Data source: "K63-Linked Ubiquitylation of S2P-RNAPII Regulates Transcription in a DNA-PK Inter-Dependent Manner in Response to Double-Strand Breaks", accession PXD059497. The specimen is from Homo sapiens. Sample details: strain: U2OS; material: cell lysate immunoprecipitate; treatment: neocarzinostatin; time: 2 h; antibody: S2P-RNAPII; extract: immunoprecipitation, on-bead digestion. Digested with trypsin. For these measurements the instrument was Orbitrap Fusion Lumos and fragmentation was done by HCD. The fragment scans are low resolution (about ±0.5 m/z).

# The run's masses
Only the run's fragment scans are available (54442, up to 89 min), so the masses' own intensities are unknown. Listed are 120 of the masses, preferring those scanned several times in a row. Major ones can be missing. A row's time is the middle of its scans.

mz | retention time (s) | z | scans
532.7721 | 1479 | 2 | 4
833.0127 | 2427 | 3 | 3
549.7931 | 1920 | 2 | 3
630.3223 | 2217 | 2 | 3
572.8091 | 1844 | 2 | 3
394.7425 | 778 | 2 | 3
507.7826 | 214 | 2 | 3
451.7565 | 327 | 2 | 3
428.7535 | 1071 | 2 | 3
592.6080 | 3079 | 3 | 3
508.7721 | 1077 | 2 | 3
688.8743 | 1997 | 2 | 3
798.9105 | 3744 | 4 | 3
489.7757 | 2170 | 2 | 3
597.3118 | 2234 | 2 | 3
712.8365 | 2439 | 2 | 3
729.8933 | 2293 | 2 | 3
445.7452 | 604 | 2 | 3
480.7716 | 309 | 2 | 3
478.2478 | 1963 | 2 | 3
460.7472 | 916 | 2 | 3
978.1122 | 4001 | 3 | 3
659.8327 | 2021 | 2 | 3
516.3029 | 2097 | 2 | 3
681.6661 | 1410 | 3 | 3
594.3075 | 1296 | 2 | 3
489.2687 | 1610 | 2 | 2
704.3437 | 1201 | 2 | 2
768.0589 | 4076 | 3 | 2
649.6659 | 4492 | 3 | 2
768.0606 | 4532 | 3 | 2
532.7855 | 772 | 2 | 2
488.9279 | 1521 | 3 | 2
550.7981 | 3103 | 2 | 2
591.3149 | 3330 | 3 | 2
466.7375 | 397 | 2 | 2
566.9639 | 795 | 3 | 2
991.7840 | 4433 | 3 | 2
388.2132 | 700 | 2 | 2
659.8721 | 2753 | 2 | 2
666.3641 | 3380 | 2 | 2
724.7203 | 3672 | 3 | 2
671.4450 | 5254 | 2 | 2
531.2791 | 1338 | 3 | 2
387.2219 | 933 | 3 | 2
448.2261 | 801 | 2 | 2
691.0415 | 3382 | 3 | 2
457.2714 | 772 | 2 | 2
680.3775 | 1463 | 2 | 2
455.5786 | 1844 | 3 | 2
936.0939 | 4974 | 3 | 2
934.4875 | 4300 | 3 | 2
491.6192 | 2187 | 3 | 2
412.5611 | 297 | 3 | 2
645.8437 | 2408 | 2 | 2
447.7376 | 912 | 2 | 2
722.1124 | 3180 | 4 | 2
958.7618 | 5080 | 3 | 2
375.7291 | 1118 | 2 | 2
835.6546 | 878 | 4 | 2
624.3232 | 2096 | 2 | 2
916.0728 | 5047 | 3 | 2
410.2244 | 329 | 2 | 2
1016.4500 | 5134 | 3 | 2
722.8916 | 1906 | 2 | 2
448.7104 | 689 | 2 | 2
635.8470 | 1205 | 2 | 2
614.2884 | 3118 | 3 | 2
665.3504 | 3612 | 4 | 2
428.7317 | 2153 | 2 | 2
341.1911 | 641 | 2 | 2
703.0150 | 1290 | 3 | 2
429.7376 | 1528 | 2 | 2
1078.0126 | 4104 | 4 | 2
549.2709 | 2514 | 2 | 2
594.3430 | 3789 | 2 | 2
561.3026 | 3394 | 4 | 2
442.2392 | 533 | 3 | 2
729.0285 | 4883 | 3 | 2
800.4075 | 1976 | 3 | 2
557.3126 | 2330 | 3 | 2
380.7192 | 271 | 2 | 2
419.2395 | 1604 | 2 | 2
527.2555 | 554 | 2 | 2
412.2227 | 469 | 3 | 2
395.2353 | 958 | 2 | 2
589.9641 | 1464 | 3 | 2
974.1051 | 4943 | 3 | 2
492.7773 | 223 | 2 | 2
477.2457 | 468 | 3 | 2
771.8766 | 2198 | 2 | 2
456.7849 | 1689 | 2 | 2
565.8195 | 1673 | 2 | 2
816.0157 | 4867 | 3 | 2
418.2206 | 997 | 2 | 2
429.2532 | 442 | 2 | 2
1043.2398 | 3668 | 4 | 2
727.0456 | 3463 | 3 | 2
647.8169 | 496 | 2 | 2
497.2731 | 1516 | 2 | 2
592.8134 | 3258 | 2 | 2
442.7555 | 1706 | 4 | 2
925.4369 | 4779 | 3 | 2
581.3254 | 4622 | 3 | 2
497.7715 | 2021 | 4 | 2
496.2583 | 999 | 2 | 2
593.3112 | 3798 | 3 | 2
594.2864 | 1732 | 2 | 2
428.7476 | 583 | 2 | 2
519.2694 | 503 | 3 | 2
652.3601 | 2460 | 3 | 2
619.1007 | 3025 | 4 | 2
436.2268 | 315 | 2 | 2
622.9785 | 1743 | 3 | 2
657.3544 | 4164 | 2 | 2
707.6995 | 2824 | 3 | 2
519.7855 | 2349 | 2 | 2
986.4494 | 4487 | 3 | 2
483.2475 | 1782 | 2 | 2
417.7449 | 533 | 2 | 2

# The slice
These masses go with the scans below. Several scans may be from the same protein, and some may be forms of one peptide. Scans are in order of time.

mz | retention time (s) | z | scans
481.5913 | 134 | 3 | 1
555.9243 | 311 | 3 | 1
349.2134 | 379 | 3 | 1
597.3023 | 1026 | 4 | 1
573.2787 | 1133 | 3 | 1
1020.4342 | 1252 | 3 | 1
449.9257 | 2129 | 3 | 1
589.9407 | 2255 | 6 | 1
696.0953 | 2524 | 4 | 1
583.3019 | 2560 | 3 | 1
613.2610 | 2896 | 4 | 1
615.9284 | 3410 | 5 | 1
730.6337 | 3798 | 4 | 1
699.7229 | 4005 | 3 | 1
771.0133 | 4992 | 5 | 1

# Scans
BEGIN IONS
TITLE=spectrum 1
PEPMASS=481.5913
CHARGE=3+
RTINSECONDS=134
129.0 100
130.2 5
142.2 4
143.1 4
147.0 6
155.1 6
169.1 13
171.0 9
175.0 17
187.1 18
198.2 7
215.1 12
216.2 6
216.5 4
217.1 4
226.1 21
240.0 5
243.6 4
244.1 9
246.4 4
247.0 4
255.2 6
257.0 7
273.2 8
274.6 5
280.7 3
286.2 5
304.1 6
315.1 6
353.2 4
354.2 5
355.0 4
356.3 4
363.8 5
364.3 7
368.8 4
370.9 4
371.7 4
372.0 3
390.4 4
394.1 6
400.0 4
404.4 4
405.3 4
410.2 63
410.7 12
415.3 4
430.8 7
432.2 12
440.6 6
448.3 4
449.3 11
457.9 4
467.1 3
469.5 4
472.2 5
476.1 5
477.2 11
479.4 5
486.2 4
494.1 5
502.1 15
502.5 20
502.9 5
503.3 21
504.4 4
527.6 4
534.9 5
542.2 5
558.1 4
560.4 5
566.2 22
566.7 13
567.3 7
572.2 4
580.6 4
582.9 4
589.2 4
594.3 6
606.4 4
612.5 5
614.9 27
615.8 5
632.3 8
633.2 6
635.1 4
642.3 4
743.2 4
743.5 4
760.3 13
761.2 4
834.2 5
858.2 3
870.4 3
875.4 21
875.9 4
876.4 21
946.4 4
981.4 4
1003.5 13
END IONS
Rank 1: VDPKKDQEAKER
Match confidence: confident, 99%
Protein: Large ribosomal subunit protein mL40 (MRPL40, Q9NQ50)
Fragment ions: 175.0 = y1, 304.1 = y2, 432.2 = y3, 503.3 = y4, 632.3 = y5, 760.3 = y6, 875.4 = y7, 1003.5 = y8, 502.5 = y8^2+, 566.2 = y9^2+, 614.9 = y10^2+, 410.2 = y10^3+, 215.1 = b2, 286.2 = y2-H2O, 187.1 = a2, 504.4 = y4 13C, 761.2 = y6 13C

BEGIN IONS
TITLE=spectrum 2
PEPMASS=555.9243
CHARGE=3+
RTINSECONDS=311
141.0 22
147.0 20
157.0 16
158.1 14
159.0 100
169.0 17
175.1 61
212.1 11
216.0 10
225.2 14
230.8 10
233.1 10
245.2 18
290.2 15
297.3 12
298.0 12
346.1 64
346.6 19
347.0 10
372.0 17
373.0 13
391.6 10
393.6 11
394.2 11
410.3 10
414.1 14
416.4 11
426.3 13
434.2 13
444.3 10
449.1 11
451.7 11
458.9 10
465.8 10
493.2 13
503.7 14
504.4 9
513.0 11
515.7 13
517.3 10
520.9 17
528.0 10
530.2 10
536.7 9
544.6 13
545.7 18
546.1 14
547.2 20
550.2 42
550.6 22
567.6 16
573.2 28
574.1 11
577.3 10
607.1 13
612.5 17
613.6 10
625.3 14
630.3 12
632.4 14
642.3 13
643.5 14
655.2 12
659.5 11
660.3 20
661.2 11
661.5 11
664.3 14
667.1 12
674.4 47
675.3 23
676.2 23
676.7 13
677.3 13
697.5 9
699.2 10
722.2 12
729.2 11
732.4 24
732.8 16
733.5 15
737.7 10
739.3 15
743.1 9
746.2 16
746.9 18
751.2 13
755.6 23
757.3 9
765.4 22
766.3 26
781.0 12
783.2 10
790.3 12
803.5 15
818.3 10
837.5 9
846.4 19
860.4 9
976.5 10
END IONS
Rank 1: ASREESWESGRSER
Match confidence: confident, 99%
Protein: Putative RNA-binding protein Luc7-like 1 (LUC7L, Q9NQ29)
Fragment ions: 175.1 = y1, 346.1 = y6^2+, 503.7 = y8^2+, 676.2 = y11^2+, 573.2 = b5, 660.3 = b6, 846.4 = b7, 746.2 = b13^2+, 157.0 = y1-H2O, 530.2 = y4-NH3, 141.0 = b2-H2O, 547.2 = y4 or y9^2+, 550.2 = precursor-H2O^3+, 574.1 = b5 13C, 661.2 = b6 13C

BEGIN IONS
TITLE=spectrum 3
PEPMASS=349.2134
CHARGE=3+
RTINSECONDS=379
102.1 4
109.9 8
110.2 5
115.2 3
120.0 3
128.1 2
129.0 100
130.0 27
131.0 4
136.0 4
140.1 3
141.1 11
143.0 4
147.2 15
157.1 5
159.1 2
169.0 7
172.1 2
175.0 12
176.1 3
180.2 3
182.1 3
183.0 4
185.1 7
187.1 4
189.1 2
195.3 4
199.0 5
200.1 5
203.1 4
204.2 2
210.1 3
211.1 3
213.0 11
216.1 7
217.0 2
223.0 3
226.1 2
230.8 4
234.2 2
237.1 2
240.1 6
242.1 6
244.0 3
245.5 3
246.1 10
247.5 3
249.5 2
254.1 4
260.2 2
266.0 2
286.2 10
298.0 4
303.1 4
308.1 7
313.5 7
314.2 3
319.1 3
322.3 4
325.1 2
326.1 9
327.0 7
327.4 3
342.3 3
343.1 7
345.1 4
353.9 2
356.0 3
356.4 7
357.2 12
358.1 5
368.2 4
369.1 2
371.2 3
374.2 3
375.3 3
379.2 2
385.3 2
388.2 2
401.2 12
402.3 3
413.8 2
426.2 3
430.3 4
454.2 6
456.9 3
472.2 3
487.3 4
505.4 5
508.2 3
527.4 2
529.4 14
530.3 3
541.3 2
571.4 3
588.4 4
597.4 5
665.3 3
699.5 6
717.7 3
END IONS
Rank 1: KLGELTGTVK
Match confidence: fairly confident, 95%
Protein: Mitochondrial import inner membrane translocase subunit TIM44 (TIMM44, O43615)
Fragment ions: 147.2 = y1, 246.1 = y2, 242.1 = b2, 541.3 = b5, 699.5 = b7, 401.2 = b8^2+, 129.0 = y1-H2O

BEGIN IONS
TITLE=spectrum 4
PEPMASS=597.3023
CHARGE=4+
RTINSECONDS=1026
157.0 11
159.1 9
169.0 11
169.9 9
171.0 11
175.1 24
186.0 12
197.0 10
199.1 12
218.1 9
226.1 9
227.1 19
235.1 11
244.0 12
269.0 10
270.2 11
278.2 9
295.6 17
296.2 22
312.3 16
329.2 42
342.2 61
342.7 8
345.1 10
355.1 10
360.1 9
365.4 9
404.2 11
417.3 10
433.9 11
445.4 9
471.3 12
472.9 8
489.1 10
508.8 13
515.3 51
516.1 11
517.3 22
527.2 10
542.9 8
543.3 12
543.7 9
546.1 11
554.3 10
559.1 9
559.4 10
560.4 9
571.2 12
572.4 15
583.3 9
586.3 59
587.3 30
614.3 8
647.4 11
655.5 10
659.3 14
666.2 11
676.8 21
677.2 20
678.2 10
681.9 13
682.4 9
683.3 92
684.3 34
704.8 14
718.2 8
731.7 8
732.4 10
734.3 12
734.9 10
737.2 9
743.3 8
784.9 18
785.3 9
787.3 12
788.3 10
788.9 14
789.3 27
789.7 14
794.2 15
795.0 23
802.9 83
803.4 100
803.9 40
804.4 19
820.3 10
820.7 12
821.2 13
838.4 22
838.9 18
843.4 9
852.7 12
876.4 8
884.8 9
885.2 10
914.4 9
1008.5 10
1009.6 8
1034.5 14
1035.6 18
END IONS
Rank 1: RKWFEATDSRTPEVPAGEGPR
Match confidence: confident, 99%
Protein: TRIO and F-actin-binding protein (TRIOBP, Q9H2D6)
Fragment ions: 175.1 = y1, 329.2 = y3, 515.3 = y5, 586.3 = y6, 683.3 = y7, 342.2 = y7^2+, 1008.5 = y10, 676.8 = y13^2+, 734.3 = y14^2+, 784.9 = y15^2+, 820.3 = y16^2+, 471.3 = b3, 1034.5 = b8, 803.4 = b13^2+, 159.1 = imm(W), 516.1 = y5 13C, 587.3 = y6 13C, 684.3 = y7 13C

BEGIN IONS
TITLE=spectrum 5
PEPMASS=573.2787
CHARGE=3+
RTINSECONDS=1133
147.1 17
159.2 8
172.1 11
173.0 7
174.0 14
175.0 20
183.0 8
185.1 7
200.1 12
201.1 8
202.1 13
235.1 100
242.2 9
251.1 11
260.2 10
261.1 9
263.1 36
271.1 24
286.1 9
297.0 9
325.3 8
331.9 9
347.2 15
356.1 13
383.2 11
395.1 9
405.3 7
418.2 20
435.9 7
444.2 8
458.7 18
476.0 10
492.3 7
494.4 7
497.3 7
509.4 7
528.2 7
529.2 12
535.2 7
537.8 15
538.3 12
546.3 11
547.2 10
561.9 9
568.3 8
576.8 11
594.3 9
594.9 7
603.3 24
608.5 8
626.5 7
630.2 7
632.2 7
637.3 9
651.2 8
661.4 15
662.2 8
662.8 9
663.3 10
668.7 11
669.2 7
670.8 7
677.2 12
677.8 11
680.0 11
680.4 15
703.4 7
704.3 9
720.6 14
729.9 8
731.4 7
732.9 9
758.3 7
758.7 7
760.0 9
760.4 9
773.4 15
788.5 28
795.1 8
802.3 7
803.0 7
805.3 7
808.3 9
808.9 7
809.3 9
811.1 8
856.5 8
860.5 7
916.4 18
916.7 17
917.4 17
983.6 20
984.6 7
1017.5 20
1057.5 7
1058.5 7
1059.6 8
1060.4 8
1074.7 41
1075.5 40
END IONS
Rank 1: NSYEREMFDKASLK
Match confidence: confident, 99%
Protein: Chromodomain-helicase-DNA-binding protein 8 (CHD8, Q9HCK8) (or a close relative)
Fragment ions: 147.1 = y1, 260.2 = y2, 347.2 = y3, 418.2 = y4, 546.3 = y5, 661.4 = y6, 802.3 = y13^2+, 202.1 = b2, 1057.5 = b8, 529.2 = b8^2+, 729.9 = b12^2+, 242.2 = y2-H2O, 185.1 = b2-NH3, 632.2 = b5-H2O, 662.2 = y6 13C

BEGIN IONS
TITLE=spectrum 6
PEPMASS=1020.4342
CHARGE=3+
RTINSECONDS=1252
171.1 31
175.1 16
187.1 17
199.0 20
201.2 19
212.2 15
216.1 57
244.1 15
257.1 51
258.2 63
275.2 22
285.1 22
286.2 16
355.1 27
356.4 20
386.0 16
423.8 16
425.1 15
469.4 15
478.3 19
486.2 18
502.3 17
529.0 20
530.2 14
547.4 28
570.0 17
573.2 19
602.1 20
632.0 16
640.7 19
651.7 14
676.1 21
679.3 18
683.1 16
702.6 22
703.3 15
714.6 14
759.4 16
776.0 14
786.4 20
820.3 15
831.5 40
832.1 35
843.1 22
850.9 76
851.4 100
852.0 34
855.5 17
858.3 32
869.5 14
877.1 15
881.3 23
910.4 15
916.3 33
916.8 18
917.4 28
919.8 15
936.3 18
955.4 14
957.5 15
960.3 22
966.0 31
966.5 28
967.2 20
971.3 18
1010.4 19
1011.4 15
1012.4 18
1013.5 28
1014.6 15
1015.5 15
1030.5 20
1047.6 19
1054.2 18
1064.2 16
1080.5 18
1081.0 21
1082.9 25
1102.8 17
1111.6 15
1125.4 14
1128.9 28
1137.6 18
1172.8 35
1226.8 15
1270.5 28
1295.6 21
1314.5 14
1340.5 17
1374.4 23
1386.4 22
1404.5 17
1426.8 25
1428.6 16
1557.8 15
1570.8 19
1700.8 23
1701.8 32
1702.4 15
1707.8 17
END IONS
Rank 1: NTS[Phospho]SDNSDVEVMPAQSPREDEESSIQK
Match confidence: tentative, 40%
Close rivals: NTSS[Phospho]DNSDVEVMPAQSPREDEESSIQK [tentative, 40%]; NTSSDNS[Phospho]DVEVMPAQSPREDEESSIQK [doubtful, 15%]
Same sequence; the site is what is uncertain.
Protein: Chromodomain-helicase-DNA-binding protein 8 (CHD8, Q9HCK8)
Fragment ions (best match): 275.2 = y2, 820.3 = y7, 1404.5 = y12, 1700.8 = y15, 850.9 = y15^2+, 916.3 = y16^2+, 966.0 = y17^2+, 1030.5 = y18^2+, 1080.5 = y19^2+, 1137.6 = y20^2+, 1295.6 = y23^2+, 216.1 = b2, 786.4 = b7, 257.1 = y2-H2O, 258.2 = y2-NH3, 199.0 = b2-NH3, 285.1 = b3-H3PO4, 355.1 = a3

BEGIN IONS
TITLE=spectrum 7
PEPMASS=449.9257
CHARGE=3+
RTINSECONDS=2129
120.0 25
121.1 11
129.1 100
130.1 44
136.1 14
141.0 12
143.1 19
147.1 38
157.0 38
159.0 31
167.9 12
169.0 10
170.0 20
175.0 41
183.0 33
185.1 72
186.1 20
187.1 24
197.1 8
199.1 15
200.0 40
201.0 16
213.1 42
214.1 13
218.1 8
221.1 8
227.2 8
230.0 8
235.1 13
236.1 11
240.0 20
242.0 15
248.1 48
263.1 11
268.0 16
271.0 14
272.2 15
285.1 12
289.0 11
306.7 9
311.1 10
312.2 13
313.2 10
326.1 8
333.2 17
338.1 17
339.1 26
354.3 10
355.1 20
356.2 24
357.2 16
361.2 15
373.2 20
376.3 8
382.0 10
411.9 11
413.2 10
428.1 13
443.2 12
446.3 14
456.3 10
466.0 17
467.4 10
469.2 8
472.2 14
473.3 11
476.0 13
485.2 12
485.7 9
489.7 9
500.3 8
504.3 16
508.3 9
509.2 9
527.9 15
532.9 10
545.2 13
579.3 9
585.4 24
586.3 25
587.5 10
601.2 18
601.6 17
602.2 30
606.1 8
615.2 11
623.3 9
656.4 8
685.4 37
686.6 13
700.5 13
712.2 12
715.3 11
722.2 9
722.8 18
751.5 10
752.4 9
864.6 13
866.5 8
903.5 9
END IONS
Rank 1: QGVAQLKDFITK
Match confidence: confident, 99%
Protein: Ras GTPase-activating protein 4 (RASA4, O43374) (or a close relative)
Fragment ions: 147.1 = y1, 248.1 = y2, 361.2 = y3, 508.3 = y4, 623.3 = y5, 751.5 = y6, 376.3 = y6^2+, 864.6 = y7, 285.1 = b3, 356.2 = b4, 129.1 = y1-H2O, 601.6 = b11^2+ or y11-H2O^2+, 120.0 = imm(F)

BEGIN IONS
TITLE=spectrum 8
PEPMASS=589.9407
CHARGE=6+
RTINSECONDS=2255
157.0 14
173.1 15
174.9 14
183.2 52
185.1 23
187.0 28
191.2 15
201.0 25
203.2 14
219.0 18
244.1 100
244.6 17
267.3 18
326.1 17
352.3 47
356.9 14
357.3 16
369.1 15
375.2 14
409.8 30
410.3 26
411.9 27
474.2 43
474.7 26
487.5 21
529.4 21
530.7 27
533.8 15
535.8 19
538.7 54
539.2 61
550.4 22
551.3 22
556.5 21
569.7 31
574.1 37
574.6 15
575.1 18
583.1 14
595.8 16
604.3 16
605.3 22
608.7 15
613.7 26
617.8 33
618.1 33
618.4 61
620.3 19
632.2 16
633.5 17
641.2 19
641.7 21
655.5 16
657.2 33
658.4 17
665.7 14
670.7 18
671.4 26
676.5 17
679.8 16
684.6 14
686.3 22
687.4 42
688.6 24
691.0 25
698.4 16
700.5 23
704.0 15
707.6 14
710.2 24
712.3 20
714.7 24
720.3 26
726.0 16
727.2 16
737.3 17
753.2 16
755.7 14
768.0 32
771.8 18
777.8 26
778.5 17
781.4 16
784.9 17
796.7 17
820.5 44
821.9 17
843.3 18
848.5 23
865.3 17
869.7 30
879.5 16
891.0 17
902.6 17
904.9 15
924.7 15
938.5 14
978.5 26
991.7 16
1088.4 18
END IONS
Rank 1: ERAGQDMGLEHGFEKPLDSAMSAEEDTDVRGR isolated at M+1
Match confidence: confident, 98%
Protein: M-phase phosphoprotein 8 (MPHOSPH8, Q99549)
Fragment ions: 487.5 = y4, 244.1 = y4^2+, 352.3 = y6^2+, 409.8 = y7^2+, 474.2 = y8^2+, 538.7 = y9^2+, 618.1 = y11^2+, 357.3 = b3, 657.2 = b6, 658.4 = b6 13C

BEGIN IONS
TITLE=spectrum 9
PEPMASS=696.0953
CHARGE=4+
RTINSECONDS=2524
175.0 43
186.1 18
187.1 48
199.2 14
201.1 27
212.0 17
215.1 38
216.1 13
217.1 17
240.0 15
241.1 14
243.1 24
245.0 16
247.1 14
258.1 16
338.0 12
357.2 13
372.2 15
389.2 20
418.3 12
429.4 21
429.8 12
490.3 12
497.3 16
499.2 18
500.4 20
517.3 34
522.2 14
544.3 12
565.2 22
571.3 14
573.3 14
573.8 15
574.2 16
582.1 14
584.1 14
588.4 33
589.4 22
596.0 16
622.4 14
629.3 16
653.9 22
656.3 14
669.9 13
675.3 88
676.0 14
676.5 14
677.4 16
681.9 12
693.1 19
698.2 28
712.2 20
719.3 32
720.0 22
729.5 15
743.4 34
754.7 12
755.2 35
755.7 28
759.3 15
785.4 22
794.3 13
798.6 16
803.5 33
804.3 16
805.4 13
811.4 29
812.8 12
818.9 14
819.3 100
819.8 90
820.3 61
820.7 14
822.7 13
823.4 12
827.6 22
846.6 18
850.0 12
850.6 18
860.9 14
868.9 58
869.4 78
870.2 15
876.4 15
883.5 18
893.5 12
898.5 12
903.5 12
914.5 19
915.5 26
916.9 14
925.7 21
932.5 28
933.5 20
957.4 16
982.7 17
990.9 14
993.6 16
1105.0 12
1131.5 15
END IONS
Rank 1: DVGC[Carbamidomethyl]SGLHRPQTEAEVLEQSAQTLR
Match confidence: confident, 99%
Protein: Ras GTPase-activating protein 4 (RASA4, O43374) (or a close relative)
Fragment ions: 175.0 = y1, 389.2 = y3, 517.3 = y4, 588.4 = y5, 675.3 = y6, 803.5 = y7, 932.5 = y8, 215.1 = b2, 719.3 = b13^2+, 819.3 = b15^2+, 869.4 = b16^2+, 925.7 = b17^2+, 372.2 = y3-NH3, 571.3 = y5-NH3, 914.5 = y8-H2O, 915.5 = y8-NH3, 187.1 = a2, 755.2 = b14^2+ or y20^3+, 804.3 = y7 13C, 933.5 = y8 13C

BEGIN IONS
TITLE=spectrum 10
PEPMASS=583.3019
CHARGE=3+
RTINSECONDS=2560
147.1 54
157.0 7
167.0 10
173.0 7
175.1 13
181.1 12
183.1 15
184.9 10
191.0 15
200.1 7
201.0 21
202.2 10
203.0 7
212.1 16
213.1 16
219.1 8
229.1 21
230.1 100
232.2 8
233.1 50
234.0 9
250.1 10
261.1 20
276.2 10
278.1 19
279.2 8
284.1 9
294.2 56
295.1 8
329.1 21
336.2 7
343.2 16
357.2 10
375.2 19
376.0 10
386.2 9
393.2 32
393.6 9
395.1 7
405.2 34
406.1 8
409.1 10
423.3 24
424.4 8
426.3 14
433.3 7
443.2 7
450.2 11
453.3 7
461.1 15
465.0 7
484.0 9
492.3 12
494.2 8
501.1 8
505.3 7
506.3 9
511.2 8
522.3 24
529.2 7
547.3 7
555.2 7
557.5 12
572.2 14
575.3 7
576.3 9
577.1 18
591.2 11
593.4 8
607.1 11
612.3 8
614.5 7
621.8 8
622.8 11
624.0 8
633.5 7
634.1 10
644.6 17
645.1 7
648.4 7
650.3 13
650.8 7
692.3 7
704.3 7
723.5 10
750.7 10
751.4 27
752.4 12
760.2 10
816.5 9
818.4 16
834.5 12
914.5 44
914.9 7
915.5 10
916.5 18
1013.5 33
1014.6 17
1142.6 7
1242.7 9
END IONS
Rank 1: YNDITKVYTQVEFK
Match confidence: confident, 99%
Protein: Large ribosomal subunit protein mL40 (MRPL40, Q9NQ50)
Fragment ions: 147.1 = y1, 294.2 = y2, 423.3 = y3, 522.3 = y4, 650.3 = y5, 751.4 = y6, 914.5 = y7, 1013.5 = y8, 1242.7 = y10, 621.8 = y10^2+, 278.1 = b2, 393.2 = b3, 506.3 = b4, 834.5 = b7, 276.2 = y2-H2O, 405.2 = y3-H2O, 505.3 = y4-NH3, 261.1 = b2-NH3, 375.2 = b3-H2O, 250.1 = a2, 406.1 = y3-H2O 13C, 424.4 = y3 13C, 752.4 = y6 13C, 1014.6 = y8 13C

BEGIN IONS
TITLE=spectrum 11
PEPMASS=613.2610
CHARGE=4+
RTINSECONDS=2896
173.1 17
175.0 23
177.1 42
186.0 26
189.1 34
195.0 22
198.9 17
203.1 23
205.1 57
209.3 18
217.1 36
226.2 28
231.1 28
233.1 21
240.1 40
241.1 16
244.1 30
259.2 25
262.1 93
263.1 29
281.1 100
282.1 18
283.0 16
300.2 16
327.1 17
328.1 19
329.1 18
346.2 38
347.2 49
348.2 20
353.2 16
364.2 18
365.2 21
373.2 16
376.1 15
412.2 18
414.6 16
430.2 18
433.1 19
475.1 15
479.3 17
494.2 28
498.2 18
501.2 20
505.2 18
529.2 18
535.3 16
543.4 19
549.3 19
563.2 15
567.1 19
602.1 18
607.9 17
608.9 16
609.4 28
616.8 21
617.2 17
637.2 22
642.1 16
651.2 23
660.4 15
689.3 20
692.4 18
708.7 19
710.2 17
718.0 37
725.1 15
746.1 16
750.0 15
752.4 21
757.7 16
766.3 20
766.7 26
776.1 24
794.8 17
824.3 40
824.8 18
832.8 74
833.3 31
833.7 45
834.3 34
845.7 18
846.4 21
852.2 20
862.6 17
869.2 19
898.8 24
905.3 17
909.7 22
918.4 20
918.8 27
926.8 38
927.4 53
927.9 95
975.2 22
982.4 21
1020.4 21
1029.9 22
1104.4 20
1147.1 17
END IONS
Rank 1: KDEKKEESEESDDDMGFGLFD
Match confidence: confident, 99%
Protein: Large ribosomal subunit protein P2 (RPLP2, P05387)
Fragment ions: 281.1 = y2, 244.1 = b2, 373.2 = b3, 501.2 = b4, 616.8 = b10^2+, 660.4 = b11^2+, 718.0 = b12^2+, 832.8 = b14^2+, 927.4 = b16^2+

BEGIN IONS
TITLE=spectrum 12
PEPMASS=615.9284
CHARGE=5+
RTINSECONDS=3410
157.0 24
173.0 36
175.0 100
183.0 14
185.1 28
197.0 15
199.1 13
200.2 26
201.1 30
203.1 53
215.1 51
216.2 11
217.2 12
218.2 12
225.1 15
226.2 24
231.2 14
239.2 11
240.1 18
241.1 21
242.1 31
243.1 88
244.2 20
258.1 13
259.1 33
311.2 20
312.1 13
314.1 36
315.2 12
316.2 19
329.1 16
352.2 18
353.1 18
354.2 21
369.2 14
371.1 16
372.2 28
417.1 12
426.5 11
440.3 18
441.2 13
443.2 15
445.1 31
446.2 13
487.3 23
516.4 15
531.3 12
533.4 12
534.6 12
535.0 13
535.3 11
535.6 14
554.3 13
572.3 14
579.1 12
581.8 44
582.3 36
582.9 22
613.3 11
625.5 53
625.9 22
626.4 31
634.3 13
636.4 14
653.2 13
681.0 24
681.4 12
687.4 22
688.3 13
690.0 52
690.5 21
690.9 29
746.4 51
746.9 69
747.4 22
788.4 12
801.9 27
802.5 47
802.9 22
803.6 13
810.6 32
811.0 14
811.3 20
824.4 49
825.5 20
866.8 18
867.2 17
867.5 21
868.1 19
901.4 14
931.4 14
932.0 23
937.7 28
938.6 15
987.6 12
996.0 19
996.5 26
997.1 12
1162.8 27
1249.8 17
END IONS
Rank 1: AMLEAQQEALEELQLESPKLHAEAIKR
Match confidence: confident, 99%
Protein: Large ribosomal subunit protein mL40 (MRPL40, Q9NQ50)
Fragment ions: 487.3 = y4, 687.4 = y6, 824.4 = y7, 937.7 = y8, 1162.8 = y10, 581.8 = y10^2+, 1249.8 = y11, 625.5 = y11^2+, 690.0 = y12^2+, 746.9 = y13^2+, 810.6 = y14^2+, 867.2 = y15^2+, 931.4 = y16^2+, 996.0 = y17^2+, 203.1 = b2, 316.2 = b3, 445.1 = b4, 516.4 = b5, 901.4 = b8, 185.1 = b2-H2O, 175.0 = y1 or a2, 825.5 = y7 13C, 938.6 = y8 13C

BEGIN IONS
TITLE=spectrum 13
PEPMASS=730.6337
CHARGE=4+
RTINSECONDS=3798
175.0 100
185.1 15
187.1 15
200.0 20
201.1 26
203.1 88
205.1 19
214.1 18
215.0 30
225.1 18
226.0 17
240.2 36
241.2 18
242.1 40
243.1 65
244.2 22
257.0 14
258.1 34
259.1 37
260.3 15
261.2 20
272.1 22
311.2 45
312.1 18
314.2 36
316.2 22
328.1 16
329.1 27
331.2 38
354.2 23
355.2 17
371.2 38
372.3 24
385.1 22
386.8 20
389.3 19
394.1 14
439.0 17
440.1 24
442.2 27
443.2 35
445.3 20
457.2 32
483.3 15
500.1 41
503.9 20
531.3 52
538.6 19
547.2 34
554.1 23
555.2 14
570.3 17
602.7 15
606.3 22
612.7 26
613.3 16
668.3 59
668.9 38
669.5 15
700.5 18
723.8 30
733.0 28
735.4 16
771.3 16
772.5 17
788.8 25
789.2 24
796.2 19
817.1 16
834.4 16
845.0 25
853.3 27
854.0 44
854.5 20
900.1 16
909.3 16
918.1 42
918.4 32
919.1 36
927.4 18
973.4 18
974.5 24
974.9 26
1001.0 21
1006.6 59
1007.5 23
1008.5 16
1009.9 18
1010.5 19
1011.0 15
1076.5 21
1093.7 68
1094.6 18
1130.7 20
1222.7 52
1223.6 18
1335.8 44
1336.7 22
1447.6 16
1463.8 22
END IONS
Compared with scan 12, this peptide measures about 156.10 Da lighter. The peaks in common include that scan's b2, b3 and b4. Shifted by that mass, divided by the ion's charge: scan 12's y4 to 331.2 (y3 here), y6 to 531.3 (y5 here), y7 to 668.3 (y6 here), y10 to 1006.6 (y9 here), y10^2+ to 503.9 (y9^2+ here).
Rank 1: AMLEAQQEALEELQLESPKLHAEAIK
Match confidence: confident, 99%
Protein: Large ribosomal subunit protein mL40 (MRPL40, Q9NQ50)
Fragment ions: 331.2 = y3, 531.3 = y5, 668.3 = y6, 1006.6 = y9, 503.9 = y9^2+, 1093.7 = y10, 1222.7 = y11, 1335.8 = y12, 1463.8 = y13, 788.8 = y14^2+, 854.0 = y15^2+, 918.1 = y16^2+, 974.9 = y17^2+, 1010.5 = y18^2+, 203.1 = b2, 316.2 = b3, 445.3 = b4, 772.5 = b7, 242.1 = y2-H2O, 185.1 = b2-H2O, 175.0 = a2, 1007.5 = y9 13C, 1094.6 = y10 13C, 1223.6 = y11 13C, 1336.7 = y12 13C

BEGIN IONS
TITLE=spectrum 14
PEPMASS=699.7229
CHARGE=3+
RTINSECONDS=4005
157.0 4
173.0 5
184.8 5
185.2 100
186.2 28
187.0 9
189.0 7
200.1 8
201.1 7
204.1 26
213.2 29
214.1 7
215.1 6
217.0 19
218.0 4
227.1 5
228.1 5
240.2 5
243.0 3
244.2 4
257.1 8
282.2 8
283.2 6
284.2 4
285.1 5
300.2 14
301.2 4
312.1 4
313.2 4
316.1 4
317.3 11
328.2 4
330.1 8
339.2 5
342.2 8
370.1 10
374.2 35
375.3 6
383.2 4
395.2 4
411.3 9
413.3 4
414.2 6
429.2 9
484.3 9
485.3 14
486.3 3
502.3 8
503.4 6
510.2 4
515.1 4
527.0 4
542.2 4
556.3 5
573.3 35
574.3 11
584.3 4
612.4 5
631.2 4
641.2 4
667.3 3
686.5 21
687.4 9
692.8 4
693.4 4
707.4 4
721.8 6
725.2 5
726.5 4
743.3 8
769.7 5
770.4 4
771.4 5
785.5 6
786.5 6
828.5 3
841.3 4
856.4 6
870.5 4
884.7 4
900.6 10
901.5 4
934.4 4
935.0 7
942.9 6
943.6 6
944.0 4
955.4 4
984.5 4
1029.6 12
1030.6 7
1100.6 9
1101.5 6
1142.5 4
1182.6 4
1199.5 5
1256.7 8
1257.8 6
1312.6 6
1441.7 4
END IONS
Rank 1: VISELNGKNIEDVIAQGIGK
Match confidence: confident, 99%
Protein: Large ribosomal subunit protein P2 (RPLP2, P05387)
Fragment ions: 204.1 = y2, 317.3 = y3, 374.2 = y4, 502.3 = y5, 573.3 = y6, 686.5 = y7, 785.5 = y8, 900.6 = y9, 1029.6 = y10, 1256.7 = y12, 1441.7 = y14, 213.2 = b2, 300.2 = b3, 429.2 = b4, 1312.6 = b12, 484.3 = y5-H2O, 485.3 = y5-NH3, 556.3 = y6-NH3, 282.2 = b3-H2O, 411.3 = b4-H2O, 185.2 = a2, 375.3 = y4 13C, 486.3 = y5-NH3 13C, 574.3 = y6 13C, 687.4 = y7 13C, 901.5 = y9 13C, 1030.6 = y10 13C, 1257.8 = y12 13C

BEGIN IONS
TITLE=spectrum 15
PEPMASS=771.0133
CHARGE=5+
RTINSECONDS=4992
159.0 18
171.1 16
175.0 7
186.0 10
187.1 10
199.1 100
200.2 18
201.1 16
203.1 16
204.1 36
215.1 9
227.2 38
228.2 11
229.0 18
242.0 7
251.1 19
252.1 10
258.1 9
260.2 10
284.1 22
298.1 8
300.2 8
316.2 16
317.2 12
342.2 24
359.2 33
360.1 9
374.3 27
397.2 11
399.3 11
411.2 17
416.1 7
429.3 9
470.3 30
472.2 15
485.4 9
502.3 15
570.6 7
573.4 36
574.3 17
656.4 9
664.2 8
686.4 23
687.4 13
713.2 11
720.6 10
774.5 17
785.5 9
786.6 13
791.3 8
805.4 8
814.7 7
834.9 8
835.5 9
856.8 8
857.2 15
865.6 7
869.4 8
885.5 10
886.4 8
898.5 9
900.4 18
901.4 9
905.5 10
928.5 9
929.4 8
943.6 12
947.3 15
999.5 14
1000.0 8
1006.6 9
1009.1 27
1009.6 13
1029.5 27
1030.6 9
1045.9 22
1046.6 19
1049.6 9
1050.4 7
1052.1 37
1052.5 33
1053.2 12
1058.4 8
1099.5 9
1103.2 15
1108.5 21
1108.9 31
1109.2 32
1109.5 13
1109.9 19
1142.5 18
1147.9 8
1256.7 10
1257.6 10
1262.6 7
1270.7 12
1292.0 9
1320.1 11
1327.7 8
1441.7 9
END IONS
Relative to scan 14, the neutral mass is about 1753.88 Da heavier. The peaks in common include that scan's y5, y6, y7, y8, y9, y10, y12 and y14.
Rank 1: ILDSVGIEADDDRLNKVISELNGKNIEDVIAQGIGK
Match confidence: confident, 99%
Protein: Large ribosomal subunit protein P2 (RPLP2, P05387)
Fragment ions: 204.1 = y2, 317.2 = y3, 374.3 = y4, 502.3 = y5, 573.4 = y6, 686.4 = y7, 785.5 = y8, 900.4 = y9, 1029.5 = y10, 1142.5 = y11, 1256.7 = y12, 1441.7 = y14, 834.9 = y16^2+, 999.5 = y19^2+, 1049.6 = y20^2+, 1052.1 = y29^3+, 1108.9 = y31^3+, 227.2 = b2, 342.2 = b3, 429.3 = b4, 898.5 = b9, 300.2 = y3-NH3, 411.2 = b4-H2O, 199.1 = a2, 574.3 = y6 13C, 687.4 = y7 13C, 901.4 = y9 13C, 1030.6 = y10 13C

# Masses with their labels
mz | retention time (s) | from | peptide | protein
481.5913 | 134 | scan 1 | VDPKKDQEAKER | MRPL40
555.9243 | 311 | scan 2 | ASREESWESGRSER | LUC7L
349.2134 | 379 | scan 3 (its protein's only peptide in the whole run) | KLGELTGTVK | TIMM44 (rests on one peptide)
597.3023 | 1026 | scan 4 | RKWFEATDSRTPEVPAGEGPR | TRIOBP
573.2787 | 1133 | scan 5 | NSYEREMFDKASLK | CHD8 (or a close relative)
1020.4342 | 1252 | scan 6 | NTS[Phospho]SDNSDVEVMPAQSPREDEESSIQK (site uncertain) | CHD8
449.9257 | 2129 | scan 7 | QGVAQLKDFITK | RASA4 (or a close relative)
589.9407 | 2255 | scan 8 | ERAGQDMGLEHGFEKPLDSAMSAEEDTDVRGR isolated at M+1 | MPHOSPH8
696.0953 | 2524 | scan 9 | DVGC[Carbamidomethyl]SGLHRPQTEAEVLEQSAQTLR | RASA4 (or a close relative)
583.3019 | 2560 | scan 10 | YNDITKVYTQVEFK | MRPL40
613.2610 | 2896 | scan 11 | KDEKKEESEESDDDMGFGLFD | RPLP2
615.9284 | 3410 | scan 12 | AMLEAQQEALEELQLESPKLHAEAIKR | MRPL40
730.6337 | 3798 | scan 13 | AMLEAQQEALEELQLESPKLHAEAIK | MRPL40
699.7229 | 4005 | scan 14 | VISELNGKNIEDVIAQGIGK | RPLP2
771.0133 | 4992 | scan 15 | ILDSVGIEADDDRLNKVISELNGKNIEDVIAQGIGK | RPLP2

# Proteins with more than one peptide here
- Scans 1, 10, 12 and 13: 4 peptides of Large ribosomal subunit protein mL40 (MRPL40, Q9NQ50). These scans cover residues 56-67, 138-164 and 192-205 of its 206 residues.
- Scans 5 and 6: 2 peptides of Chromodomain-helicase-DNA-binding protein 8 (CHD8, Q9HCK8). These scans cover residues 547-573 and 1261-1274 of its 2581 residues. 1 of the peptides could also come from a close relative.
- Scans 7 and 9: 2 peptides of Ras GTPase-activating protein 4 (RASA4, O43374). These scans cover residues 393-417 and 534-545 of its 803 residues. Each could also come from a close relative.
- Scans 11, 14 and 15: 3 peptides of Large ribosomal subunit protein P2 (RPLP2, P05387). These scans cover residues 26-61 and 95-115 of its 115 residues.